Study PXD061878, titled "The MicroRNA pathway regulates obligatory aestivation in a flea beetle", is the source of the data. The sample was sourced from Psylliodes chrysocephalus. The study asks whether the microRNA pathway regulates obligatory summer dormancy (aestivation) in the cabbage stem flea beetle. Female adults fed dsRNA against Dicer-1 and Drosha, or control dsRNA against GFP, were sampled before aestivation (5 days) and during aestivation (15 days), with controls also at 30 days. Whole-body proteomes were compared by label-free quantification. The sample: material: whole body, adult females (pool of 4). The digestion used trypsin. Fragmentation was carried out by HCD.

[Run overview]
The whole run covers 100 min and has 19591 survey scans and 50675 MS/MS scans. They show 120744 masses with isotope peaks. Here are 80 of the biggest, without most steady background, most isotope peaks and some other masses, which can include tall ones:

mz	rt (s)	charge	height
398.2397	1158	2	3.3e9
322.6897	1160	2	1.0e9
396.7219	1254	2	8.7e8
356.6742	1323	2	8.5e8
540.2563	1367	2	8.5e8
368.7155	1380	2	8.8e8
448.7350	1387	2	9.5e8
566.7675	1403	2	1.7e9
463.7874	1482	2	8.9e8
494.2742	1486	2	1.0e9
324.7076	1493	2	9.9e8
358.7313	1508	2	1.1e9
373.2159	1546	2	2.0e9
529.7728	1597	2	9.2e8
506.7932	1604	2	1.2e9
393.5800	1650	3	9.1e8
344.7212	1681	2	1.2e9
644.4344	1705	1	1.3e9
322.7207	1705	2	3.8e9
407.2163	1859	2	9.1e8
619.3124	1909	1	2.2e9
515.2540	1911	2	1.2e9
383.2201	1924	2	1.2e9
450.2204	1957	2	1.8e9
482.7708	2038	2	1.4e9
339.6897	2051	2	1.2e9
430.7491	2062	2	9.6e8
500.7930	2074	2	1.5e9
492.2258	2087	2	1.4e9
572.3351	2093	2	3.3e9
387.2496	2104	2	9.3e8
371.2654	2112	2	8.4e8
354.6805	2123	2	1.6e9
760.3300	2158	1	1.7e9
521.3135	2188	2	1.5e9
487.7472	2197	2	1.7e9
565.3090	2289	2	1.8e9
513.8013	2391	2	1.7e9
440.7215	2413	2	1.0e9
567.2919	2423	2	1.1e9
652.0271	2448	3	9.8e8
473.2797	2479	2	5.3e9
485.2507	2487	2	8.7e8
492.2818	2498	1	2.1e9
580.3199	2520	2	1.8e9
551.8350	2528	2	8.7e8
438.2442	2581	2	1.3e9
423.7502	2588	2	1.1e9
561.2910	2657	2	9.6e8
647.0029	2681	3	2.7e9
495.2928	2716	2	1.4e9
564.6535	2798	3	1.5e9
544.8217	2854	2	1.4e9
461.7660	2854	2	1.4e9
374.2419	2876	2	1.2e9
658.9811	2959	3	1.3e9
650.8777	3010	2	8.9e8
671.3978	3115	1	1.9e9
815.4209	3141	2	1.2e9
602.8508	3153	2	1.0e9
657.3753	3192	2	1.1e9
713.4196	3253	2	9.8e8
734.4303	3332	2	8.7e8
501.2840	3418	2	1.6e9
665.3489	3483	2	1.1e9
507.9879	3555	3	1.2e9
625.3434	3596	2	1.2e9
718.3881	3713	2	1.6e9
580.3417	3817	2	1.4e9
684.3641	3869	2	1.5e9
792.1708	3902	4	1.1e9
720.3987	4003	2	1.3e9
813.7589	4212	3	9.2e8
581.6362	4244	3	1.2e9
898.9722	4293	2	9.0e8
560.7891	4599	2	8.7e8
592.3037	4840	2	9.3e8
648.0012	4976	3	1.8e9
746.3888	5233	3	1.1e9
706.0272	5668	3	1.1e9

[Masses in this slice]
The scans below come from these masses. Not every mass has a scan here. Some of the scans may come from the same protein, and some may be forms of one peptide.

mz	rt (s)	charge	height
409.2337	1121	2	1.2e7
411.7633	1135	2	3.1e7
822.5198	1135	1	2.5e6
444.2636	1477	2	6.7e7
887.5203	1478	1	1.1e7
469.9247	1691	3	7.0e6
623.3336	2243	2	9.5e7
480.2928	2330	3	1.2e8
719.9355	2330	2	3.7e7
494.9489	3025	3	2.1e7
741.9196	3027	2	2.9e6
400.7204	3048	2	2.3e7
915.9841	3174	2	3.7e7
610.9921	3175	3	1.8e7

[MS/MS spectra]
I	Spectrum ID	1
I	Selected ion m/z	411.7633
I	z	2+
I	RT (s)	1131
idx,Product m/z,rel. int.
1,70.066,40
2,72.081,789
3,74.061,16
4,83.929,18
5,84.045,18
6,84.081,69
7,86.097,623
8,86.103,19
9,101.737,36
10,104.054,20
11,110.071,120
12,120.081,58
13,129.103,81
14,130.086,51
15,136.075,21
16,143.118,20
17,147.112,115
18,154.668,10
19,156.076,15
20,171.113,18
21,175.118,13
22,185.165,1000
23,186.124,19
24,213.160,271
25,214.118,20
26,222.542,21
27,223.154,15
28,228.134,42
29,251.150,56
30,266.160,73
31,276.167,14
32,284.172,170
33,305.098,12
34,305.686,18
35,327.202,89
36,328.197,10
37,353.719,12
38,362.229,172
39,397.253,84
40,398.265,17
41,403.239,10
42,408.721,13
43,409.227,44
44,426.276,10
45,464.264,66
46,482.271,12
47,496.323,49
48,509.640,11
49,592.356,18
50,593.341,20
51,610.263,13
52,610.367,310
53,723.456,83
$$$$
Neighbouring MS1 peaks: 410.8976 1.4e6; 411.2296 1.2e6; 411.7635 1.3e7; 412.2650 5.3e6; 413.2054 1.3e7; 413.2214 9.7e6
Annotated peaks: immonium V at 72.081, immonium K-NH3 at 84.081, immonium L/I at 86.097, immonium H at 110.071, y1-H2O at 129.103, y1-NH3 at 130.086, y1 at 147.112, a2 at 185.165, int(NV-CO) at 186.124, b2 at 213.160, int(NV) at 214.118, int(LH-CO) at 223.154, int(LN) at 228.134, int(LH) at 251.150, y2-H2O at 266.160, y2 at 284.172, y5++ at 305.686, b3 at 327.202, y6-NH3++ at 353.719, y6++ at 362.229, y3 at 397.253, b4 at 426.276, int(NVLH) at 464.264, y4 at 496.323, y5-NH3 at 593.341, y5 at 610.367, y6 at 723.456
Potential peptides:
1) VLNVLHK	99%
Protein: NADH-ubiquinone oxidoreductase 75 kDa subunit, mitochondrial (PSYICH_LOCUS8781, A0A9P0D0V9)

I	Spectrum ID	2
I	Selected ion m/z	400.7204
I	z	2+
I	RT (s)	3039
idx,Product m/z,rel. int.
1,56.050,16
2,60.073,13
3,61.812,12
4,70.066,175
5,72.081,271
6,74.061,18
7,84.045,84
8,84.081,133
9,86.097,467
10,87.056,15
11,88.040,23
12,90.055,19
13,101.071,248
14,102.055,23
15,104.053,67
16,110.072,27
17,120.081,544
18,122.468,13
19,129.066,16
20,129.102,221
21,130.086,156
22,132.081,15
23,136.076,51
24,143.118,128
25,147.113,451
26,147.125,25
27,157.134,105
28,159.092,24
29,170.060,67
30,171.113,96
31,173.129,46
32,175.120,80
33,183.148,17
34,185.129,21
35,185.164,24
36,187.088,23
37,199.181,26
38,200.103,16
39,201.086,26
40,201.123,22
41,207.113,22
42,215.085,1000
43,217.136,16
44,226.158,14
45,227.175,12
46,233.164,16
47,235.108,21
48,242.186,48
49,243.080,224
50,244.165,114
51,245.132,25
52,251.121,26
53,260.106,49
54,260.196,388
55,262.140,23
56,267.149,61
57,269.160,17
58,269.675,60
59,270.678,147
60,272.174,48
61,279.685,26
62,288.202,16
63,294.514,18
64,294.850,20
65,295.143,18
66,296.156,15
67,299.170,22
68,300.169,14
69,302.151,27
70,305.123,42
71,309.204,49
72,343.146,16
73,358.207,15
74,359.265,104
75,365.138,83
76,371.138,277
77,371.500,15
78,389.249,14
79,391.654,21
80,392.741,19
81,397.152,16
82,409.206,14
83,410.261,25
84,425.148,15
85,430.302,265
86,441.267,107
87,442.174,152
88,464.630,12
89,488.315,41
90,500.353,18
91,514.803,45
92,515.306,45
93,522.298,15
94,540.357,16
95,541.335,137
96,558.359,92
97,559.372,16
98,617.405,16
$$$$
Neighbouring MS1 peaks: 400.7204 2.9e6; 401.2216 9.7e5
Annotated peaks: immonium V at 72.081, immonium Q-NH3 at 84.045, immonium K-NH3 at 84.081, immonium L/I at 86.097, immonium Q at 101.071, y1-H2O at 129.102, y1-NH3 at 130.086, int(AV-CO) at 143.118, y1 at 147.113, int(AV) at 171.113, int(QA) at 200.103, a2 at 215.085, y2-H2O at 242.186, b2 at 243.080, y2 at 260.196, y5++ at 279.685, int(VQA) at 299.170, a3 at 343.146, y3 at 359.265, b3 at 371.138, b4-NH3 at 425.148, y4 at 430.302, b4 at 442.174, y5-NH3 at 541.335, y5 at 558.359
Potential peptides:
1) C[Pyro-carbamidomethyl]VQAVLK	65%
2) something else	35%
Protein: NADH-ubiquinone oxidoreductase 75 kDa subunit, mitochondrial (PSYICH_LOCUS8781, A0A9P0D0V9), if the peptide is right

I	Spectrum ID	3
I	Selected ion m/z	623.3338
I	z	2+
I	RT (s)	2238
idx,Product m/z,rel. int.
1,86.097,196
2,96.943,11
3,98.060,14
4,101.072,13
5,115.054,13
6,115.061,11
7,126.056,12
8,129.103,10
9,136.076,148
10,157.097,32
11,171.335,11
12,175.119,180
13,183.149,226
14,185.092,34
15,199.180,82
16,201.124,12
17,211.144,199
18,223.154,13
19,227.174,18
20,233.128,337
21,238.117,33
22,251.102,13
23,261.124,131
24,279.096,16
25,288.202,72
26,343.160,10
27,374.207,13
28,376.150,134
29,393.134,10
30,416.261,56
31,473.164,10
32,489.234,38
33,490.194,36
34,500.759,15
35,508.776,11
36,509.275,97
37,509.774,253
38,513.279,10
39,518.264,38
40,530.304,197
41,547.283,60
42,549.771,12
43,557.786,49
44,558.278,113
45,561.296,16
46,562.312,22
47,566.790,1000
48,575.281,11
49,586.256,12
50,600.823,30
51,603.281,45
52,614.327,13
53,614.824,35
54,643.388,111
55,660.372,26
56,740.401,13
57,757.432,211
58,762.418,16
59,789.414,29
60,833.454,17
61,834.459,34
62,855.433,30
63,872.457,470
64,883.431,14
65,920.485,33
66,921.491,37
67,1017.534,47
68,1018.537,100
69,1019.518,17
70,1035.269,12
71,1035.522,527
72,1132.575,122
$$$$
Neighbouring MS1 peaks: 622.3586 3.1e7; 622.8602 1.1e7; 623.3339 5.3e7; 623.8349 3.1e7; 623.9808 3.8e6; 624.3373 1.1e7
Annotated peaks: immonium L/I at 86.097, immonium Q at 101.072, immonium Y at 136.076, y1 at 175.119, a2 at 183.149, b2 at 211.144, int(PY-CO) at 233.128, int(YD-CO) at 251.102, int(PY) at 261.124, int(YD) at 279.096, y2 at 288.202, int(DNL) at 343.160, b3 at 374.207, int(PYD) at 376.150, y3 at 416.261, b4 at 489.234, int(PYDN) at 490.194, y4-NH3 at 513.279, y8++ at 518.264, y4 at 530.304, y9-H2O++ at 557.786, y9-NH3++ at 558.278, y9++ at 566.790, a5 at 575.281, b5-NH3 at 586.256, b5 at 603.281, parent-H2O++ at 614.327, parent-NH3++ at 614.824, y5 at 643.388, y6-NH3 at 740.401, y6 at 757.432, y7-NH3 at 855.433, y7 at 872.457, y8 at 1035.522, y9 at 1132.575
Potential peptides:
1) LPYDNLNQIR	99%
Protein: NADH-ubiquinone oxidoreductase 75 kDa subunit, mitochondrial (PSYICH_LOCUS8781, A0A9P0D0V9)

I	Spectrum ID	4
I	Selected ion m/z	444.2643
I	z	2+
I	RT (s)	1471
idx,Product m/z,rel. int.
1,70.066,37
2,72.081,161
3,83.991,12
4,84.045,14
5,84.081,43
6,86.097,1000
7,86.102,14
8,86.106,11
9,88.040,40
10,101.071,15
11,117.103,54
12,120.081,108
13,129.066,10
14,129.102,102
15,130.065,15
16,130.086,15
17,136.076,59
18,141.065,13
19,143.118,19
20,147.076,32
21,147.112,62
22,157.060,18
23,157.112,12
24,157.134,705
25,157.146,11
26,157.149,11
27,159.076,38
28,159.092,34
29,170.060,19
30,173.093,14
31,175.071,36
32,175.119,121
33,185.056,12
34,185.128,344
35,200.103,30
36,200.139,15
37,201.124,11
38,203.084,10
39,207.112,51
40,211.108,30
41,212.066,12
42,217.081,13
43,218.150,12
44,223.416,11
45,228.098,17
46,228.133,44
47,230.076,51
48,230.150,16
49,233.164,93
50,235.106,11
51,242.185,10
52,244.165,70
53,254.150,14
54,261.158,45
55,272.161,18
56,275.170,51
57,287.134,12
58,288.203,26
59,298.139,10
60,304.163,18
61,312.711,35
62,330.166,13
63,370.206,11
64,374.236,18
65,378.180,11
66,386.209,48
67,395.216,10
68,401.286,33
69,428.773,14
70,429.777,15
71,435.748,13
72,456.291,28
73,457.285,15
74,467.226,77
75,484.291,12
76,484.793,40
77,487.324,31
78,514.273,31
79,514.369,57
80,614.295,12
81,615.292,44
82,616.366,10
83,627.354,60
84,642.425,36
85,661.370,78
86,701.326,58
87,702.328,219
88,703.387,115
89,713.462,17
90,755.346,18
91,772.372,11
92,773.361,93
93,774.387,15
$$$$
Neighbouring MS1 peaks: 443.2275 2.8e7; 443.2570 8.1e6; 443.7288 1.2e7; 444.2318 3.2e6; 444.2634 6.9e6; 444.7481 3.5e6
Annotated peaks: immonium V at 72.081, immonium E-H2O at 84.045, immonium K-NH3 at 84.081, immonium L/I at 86.097, int(GA-CO) at 101.071, int(GA) at 129.066, y1-H2O at 129.102, y1-NH3 at 130.086, y1 at 147.112, a2 at 157.134, b2 at 185.128, y2-H2O at 200.139, y2-NH3 at 201.124, int(SE) at 217.081, y2 at 218.150, int(VGA) at 228.133, y5++ at 244.165, b3-H2O at 254.150, b3 at 272.161, y3 at 275.170, int(LSE) at 330.166, y4 at 374.236, parent-NH3++ at 435.748, y5 at 487.324, y6 at 616.366, y7 at 703.387
Potential peptides:
1) ALSEIVGAK	99%
Protein: NADH-ubiquinone oxidoreductase 75 kDa subunit, mitochondrial (PSYICH_LOCUS8781, A0A9P0D0V9)
Looks chimeric with: SSAQIILR, 2+, precursor 444.27. Ions: b2 at 175.071, y1 at 175.119, y2 at 288.203, y3 at 401.286, y4 at 514.369, y5 at 642.425, y6 at 713.462

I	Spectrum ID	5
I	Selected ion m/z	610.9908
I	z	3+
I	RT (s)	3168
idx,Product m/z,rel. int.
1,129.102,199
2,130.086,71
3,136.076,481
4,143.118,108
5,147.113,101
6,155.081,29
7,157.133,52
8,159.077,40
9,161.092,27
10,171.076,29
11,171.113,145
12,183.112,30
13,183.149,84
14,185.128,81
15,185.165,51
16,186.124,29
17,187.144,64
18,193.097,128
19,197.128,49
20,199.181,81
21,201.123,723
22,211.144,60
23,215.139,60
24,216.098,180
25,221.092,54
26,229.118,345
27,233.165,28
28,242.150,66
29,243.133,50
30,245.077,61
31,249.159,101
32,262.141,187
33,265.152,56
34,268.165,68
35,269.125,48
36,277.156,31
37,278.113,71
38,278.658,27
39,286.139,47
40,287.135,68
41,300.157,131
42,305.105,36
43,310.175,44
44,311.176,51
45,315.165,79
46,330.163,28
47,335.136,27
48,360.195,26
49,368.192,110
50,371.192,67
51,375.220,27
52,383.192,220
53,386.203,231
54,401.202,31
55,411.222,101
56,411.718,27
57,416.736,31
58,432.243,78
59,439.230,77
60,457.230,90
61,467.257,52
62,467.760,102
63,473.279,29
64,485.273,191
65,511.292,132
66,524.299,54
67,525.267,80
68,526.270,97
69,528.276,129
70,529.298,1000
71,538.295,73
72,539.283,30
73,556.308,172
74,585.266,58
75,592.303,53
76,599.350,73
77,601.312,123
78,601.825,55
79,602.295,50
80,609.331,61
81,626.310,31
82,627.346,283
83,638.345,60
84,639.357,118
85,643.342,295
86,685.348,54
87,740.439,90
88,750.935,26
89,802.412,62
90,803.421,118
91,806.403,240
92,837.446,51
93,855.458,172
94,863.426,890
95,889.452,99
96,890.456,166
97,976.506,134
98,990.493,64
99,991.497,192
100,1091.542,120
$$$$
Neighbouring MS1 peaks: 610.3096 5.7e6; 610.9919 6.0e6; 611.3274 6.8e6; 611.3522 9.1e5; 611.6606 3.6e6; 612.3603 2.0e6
Annotated peaks: y1-H2O at 129.102, y1-NH3 at 130.086, immonium Y at 136.076, a2 at 143.118, y1 at 147.113, int(PG) at 155.081, int(AL-CO) at 157.133, int(AS) at 159.077, b2 at 171.113, int(AL) at 185.128, int(GY-CO) at 193.097, int(LD-CO) at 201.123, int(SQ) at 216.098, int(GY) at 221.092, int(LD) at 229.118, int(VAA) at 242.150, y2 at 262.141, y5++ at 265.152, int(PGI) at 268.165, int(NPG) at 269.125, int(YN) at 278.113, int(DIG) at 286.139, int(ASQ) at 287.135, int(ALD) at 300.157, int(SQV) at 315.165, int(GYN) at 335.136, b4-H2O at 368.192, int(AALD) at 371.192, y3 at 375.220, int(PGID) at 383.192, b4 at 386.203, y4 at 432.243, b5-H2O at 467.257, b5 at 485.273, y5-H2O at 511.292, y5 at 529.298, b6-H2O at 538.295, b6-NH3 at 539.283, b6 at 556.308, a7 at 599.350, b7-H2O at 609.331, y6-NH3 at 626.310, b7 at 627.346, y6 at 643.342, b8 at 740.439, y7 at 806.403, b9-H2O at 837.446, b9 at 855.458, y8 at 863.426, y9 at 976.506, y10 at 1091.542
Potential peptides:
1) VASQVAALDIGYNPGIDK	99%
Protein: NADH-ubiquinone oxidoreductase 75 kDa subunit, mitochondrial (PSYICH_LOCUS8781, A0A9P0D0V9)

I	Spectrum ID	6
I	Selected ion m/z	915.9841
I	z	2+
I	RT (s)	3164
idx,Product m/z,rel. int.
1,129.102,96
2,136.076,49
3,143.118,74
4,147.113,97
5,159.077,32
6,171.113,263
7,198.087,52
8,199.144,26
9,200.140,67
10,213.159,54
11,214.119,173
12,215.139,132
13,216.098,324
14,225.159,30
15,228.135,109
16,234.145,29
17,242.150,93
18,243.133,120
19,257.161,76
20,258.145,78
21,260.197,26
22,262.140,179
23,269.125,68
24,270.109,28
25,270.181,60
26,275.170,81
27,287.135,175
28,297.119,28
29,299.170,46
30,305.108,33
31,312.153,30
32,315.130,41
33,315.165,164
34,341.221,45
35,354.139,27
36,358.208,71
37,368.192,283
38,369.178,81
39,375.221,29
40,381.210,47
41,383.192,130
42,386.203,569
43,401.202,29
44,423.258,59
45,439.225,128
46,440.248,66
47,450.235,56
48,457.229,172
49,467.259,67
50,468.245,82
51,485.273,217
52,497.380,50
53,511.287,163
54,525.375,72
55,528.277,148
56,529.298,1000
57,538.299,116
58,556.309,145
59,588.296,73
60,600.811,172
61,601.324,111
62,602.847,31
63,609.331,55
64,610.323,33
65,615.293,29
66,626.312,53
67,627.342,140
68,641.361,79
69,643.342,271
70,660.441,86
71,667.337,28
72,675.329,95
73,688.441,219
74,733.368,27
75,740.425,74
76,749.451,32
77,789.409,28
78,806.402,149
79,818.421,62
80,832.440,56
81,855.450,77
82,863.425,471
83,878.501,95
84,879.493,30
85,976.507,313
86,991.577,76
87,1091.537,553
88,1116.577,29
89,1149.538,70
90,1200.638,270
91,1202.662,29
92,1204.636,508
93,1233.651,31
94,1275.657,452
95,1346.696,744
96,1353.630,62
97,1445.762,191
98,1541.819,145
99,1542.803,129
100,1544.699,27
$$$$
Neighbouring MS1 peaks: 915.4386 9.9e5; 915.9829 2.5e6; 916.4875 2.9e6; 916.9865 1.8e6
Same neutral mass as scan 5, at another charge and at about the same time. Shared peaks include that scan's y2, y3, y5, y6, y7, y8, y9 and y10.
Annotated peaks: y1-H2O at 129.102, immonium Y at 136.076, a2 at 143.118, y1 at 147.113, int(AS) at 159.077, b2 at 171.113, int(SQ-H2O) at 198.087, int(QV-CO) at 200.140, int(SQ) at 216.098, int(QV) at 228.135, int(VAA) at 242.150, b3 at 258.145, y2 at 262.140, int(NPG) at 269.125, int(ASQ) at 287.135, int(QVA) at 299.170, int(SQV) at 315.165, a4 at 358.208, b4-H2O at 368.192, b4-NH3 at 369.178, y3 at 375.221, int(PGID) at 383.192, b4 at 386.203, b5-H2O at 467.259, b5-NH3 at 468.245, b5 at 485.273, y5-H2O at 511.287, y5 at 529.298, b6-H2O at 538.299, b6 at 556.309, b7-H2O at 609.331, b7-NH3 at 610.323, y6-NH3 at 626.312, b7 at 627.342, y6 at 643.342, b8 at 740.425, y7 at 806.402, b9 at 855.450, y8 at 863.425, y9 at 976.507, y10 at 1091.537, y12 at 1275.657, y13 at 1346.696, y14 at 1445.762
Potential peptides:
1) VASQVAALDIGYNPGIDK	99%
Protein: NADH-ubiquinone oxidoreductase 75 kDa subunit, mitochondrial (PSYICH_LOCUS8781, A0A9P0D0V9)

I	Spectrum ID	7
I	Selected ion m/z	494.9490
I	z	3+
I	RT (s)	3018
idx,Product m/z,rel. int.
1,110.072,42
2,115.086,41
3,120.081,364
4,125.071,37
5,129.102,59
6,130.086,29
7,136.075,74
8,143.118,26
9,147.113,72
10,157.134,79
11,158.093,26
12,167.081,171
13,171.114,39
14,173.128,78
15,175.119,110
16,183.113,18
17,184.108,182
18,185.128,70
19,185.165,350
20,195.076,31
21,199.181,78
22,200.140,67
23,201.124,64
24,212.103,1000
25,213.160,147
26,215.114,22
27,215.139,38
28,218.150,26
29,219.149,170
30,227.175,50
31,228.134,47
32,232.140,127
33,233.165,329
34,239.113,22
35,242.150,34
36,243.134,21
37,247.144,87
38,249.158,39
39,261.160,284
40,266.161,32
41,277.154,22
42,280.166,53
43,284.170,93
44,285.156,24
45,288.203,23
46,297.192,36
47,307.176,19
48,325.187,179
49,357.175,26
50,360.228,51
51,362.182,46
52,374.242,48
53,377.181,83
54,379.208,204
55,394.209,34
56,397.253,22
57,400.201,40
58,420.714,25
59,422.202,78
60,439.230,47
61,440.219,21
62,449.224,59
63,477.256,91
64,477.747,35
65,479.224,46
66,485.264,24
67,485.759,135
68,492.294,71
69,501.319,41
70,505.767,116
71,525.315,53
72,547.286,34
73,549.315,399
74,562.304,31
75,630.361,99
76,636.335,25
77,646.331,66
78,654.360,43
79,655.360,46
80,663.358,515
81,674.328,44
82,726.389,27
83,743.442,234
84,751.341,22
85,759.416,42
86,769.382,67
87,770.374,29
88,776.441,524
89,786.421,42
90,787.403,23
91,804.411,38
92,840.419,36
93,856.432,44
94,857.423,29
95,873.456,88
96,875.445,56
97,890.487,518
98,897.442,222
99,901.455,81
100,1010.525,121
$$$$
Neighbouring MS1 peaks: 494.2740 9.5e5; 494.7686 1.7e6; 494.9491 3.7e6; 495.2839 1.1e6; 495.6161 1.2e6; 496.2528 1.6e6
Annotated peaks: immonium H at 110.072, immonium F at 120.081, y1-H2O at 129.102, y1-NH3 at 130.086, y1 at 147.113, a2 at 185.165, b2 at 213.160, y2-H2O at 266.161, y2 at 284.170, b3 at 360.228, y3 at 397.253, y8++ at 420.714, y9-H2O++ at 440.219, y9++ at 449.224, y10++ at 505.767, y5 at 525.315, y11++ at 562.304, y6 at 654.360, y7 at 769.382, y8 at 840.419, y9 at 897.442, y10 at 1010.525
Potential peptides:
1) VLFLLGADEGAIHK	99%
Protein: NADH-ubiquinone oxidoreductase 75 kDa subunit, mitochondrial (PSYICH_LOCUS8781, A0A9P0D0V9)

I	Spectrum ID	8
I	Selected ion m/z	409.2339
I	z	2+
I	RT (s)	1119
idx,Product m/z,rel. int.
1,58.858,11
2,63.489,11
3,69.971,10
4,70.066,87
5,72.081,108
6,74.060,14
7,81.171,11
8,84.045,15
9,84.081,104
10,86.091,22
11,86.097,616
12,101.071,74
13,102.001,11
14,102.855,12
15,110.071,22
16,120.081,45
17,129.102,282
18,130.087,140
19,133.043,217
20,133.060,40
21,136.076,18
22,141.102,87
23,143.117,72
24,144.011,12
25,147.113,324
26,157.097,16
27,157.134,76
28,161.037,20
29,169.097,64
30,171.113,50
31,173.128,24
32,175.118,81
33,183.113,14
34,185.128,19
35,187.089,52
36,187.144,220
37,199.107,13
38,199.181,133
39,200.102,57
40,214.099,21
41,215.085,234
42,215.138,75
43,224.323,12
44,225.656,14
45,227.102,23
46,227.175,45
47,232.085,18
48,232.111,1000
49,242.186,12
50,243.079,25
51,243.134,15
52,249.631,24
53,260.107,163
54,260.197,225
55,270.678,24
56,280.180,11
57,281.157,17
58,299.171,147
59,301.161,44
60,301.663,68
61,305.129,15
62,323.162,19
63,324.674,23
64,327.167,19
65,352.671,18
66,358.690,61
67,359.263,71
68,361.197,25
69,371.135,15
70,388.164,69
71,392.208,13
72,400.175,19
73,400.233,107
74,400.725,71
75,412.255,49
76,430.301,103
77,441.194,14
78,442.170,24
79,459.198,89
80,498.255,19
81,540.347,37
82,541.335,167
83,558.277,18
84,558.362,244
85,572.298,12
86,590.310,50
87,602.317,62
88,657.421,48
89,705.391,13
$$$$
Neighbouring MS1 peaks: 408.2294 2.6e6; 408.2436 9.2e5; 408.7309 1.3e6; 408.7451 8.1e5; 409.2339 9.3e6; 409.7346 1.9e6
Annotated peaks: immonium V at 72.081, immonium Q-NH3 at 84.045, immonium K-NH3 at 84.081, immonium L/I at 86.097, immonium Q at 101.071, y1-H2O at 129.102, y1-NH3 at 130.087, a1 at 133.043, int(AV-CO) at 143.117, y1 at 147.113, int(AV) at 171.113, int(QA) at 200.102, a2 at 232.111, y2-H2O at 242.186, b2 at 260.107, y2 at 260.197, int(VQA) at 299.171, y3 at 359.263, b3-NH3 at 371.135, b3 at 388.164, parent-H2O++ at 400.233, parent-NH3++ at 400.725, int(QAVL) at 412.255, y4 at 430.301, b4-H2O at 441.194, b4-NH3 at 442.170, b4 at 459.198, y5-NH3 at 541.335, b5 at 558.277, y5 at 558.362, y6 at 657.421
Potential peptides:
1) C[Carbamidomethyl]VQAVLK	99%
Protein: NADH-ubiquinone oxidoreductase 75 kDa subunit, mitochondrial (PSYICH_LOCUS8781, A0A9P0D0V9)

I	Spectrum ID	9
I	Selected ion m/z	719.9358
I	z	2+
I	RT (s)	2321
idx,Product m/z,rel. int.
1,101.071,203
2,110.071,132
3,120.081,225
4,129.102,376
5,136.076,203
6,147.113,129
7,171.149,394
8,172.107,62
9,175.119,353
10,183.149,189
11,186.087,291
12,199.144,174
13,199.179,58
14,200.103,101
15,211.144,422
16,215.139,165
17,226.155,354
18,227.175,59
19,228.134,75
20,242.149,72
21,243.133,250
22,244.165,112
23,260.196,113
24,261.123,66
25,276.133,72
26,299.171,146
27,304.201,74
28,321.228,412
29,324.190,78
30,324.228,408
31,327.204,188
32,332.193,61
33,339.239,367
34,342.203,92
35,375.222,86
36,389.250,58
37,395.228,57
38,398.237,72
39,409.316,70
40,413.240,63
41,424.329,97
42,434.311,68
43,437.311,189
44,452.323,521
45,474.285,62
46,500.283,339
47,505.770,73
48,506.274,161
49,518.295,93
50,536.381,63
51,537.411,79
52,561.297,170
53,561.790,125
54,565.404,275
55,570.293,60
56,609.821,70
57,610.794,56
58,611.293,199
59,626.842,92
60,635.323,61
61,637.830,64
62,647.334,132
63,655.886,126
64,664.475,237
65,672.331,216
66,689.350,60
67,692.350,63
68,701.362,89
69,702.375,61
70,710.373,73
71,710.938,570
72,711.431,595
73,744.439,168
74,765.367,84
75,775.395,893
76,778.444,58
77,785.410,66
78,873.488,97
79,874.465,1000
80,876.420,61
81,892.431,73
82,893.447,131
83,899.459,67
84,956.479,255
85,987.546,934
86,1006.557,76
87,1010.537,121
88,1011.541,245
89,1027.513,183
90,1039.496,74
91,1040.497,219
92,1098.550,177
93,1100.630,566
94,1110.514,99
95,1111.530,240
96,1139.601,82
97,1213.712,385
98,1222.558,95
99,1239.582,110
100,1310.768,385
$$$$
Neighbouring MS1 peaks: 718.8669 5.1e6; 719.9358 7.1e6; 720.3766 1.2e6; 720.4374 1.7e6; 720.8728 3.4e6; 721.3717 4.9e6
Annotated peaks: y1 at 175.119, int(PL-CO) at 183.149, int(LI-CO) at 199.179, int(PL) at 211.144, int(TL) at 215.139, b2 at 226.155, int(LI) at 227.175, int(VGA) at 228.134, int(LE) at 243.133, b3-H2O at 321.228, b6-NH3++ at 324.228, b3 at 339.239, a4 at 424.329, b4-H2O at 434.311, int(PLII) at 437.311, b4 at 452.323, y4-H2O at 500.283, y4 at 518.295, int(PLIIV) at 536.381, a5 at 537.411, b5 at 565.404, y5 at 647.334, y12++ at 655.886, b6 at 664.475, y7 at 775.395, y8 at 874.465, y9 at 987.546, y10 at 1100.630, y11 at 1213.712, y12 at 1310.768
Potential peptides:
1) KPLIIVGAETLER	99%
Protein: NADH-ubiquinone oxidoreductase 75 kDa subunit, mitochondrial (PSYICH_LOCUS8781, A0A9P0D0V9)

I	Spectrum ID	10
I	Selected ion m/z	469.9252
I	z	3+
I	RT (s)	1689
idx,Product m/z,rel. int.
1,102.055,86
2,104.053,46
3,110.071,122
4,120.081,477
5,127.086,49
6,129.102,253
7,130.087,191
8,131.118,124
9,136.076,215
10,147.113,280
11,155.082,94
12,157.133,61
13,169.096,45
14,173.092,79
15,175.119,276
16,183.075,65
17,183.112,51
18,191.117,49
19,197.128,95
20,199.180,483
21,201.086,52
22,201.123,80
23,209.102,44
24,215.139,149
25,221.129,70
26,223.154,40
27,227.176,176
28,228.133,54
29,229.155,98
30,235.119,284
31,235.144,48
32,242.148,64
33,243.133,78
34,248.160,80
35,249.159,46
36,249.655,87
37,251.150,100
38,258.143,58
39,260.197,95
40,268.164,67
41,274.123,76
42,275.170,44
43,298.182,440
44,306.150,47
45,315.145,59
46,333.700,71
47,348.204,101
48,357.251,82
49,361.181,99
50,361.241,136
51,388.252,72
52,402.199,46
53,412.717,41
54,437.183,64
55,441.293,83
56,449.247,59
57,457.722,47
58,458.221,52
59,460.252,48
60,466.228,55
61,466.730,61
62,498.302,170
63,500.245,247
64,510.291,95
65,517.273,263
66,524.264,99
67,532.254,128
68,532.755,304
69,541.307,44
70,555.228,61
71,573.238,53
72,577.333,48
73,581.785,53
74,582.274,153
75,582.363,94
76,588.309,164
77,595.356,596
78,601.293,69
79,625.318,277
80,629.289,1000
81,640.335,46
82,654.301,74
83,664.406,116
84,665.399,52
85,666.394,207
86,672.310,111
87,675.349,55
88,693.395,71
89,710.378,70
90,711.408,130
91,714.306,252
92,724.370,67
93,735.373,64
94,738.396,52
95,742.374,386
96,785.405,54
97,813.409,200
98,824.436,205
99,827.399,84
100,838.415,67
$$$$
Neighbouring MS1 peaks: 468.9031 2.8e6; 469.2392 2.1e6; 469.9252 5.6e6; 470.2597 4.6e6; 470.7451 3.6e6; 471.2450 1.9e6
Annotated peaks: immonium E at 102.055, immonium H at 110.071, y1-H2O at 129.102, y1-NH3 at 130.087, y1 at 147.113, y2 at 248.160, y4++ at 249.655, y5++ at 298.182, b5++ at 315.145, y6++ at 333.700, int(PHL) at 348.204, y3 at 361.241, int(PHLT) at 449.247, y4 at 498.302, b4 at 500.245, b9++ at 524.264, y5 at 595.356, a5 at 601.293, b5 at 629.289, y6 at 666.394, b6 at 742.374, b7 at 813.409
Potential peptides:
1) DRLDEIAPHLTK	99%
Protein: NADH-ubiquinone oxidoreductase 75 kDa subunit, mitochondrial (PSYICH_LOCUS8781, A0A9P0D0V9)

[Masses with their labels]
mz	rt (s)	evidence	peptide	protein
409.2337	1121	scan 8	C[Carbamidomethyl]VQAVLK	NADH-ubiquinone oxidoreductase 75 kDa subunit, mitochondrial (A0A9P0D0V9)
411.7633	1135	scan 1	VLNVLHK	NADH-ubiquinone oxidoreductase 75 kDa subunit, mitochondrial (A0A9P0D0V9)
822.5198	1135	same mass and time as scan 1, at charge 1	VLNVLHK	NADH-ubiquinone oxidoreductase 75 kDa subunit, mitochondrial (A0A9P0D0V9)
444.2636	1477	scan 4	ALSEIVGAK	NADH-ubiquinone oxidoreductase 75 kDa subunit, mitochondrial (A0A9P0D0V9)
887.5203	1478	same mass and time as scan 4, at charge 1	ALSEIVGAK	NADH-ubiquinone oxidoreductase 75 kDa subunit, mitochondrial (A0A9P0D0V9)
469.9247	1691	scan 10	DRLDEIAPHLTK	NADH-ubiquinone oxidoreductase 75 kDa subunit, mitochondrial (A0A9P0D0V9)
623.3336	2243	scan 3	LPYDNLNQIR	NADH-ubiquinone oxidoreductase 75 kDa subunit, mitochondrial (A0A9P0D0V9)
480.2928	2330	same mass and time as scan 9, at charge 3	KPLIIVGAETLER	NADH-ubiquinone oxidoreductase 75 kDa subunit, mitochondrial (A0A9P0D0V9)
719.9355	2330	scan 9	KPLIIVGAETLER	NADH-ubiquinone oxidoreductase 75 kDa subunit, mitochondrial (A0A9P0D0V9)
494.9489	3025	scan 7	VLFLLGADEGAIHK	NADH-ubiquinone oxidoreductase 75 kDa subunit, mitochondrial (A0A9P0D0V9)
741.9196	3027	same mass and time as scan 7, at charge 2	VLFLLGADEGAIHK	NADH-ubiquinone oxidoreductase 75 kDa subunit, mitochondrial (A0A9P0D0V9)
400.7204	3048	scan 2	C[Pyro-carbamidomethyl]VQAVLK (uncertain)	NADH-ubiquinone oxidoreductase 75 kDa subunit, mitochondrial (A0A9P0D0V9), if the peptide is right
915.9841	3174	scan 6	VASQVAALDIGYNPGIDK	NADH-ubiquinone oxidoreductase 75 kDa subunit, mitochondrial (A0A9P0D0V9)
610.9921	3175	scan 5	VASQVAALDIGYNPGIDK	NADH-ubiquinone oxidoreductase 75 kDa subunit, mitochondrial (A0A9P0D0V9)

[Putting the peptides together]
- Scans 1, 3, 4, 5, 6, 7, 8, 9 and 10: 8 peptides of NADH-ubiquinone oxidoreductase 75 kDa subunit, mitochondrial (PSYICH_LOCUS8781, A0A9P0D0V9). These scans cover residues 479-491, 517-541, 549-562, 630-660 and 715-721 of its 729 residues. Scan 2 may belong here too.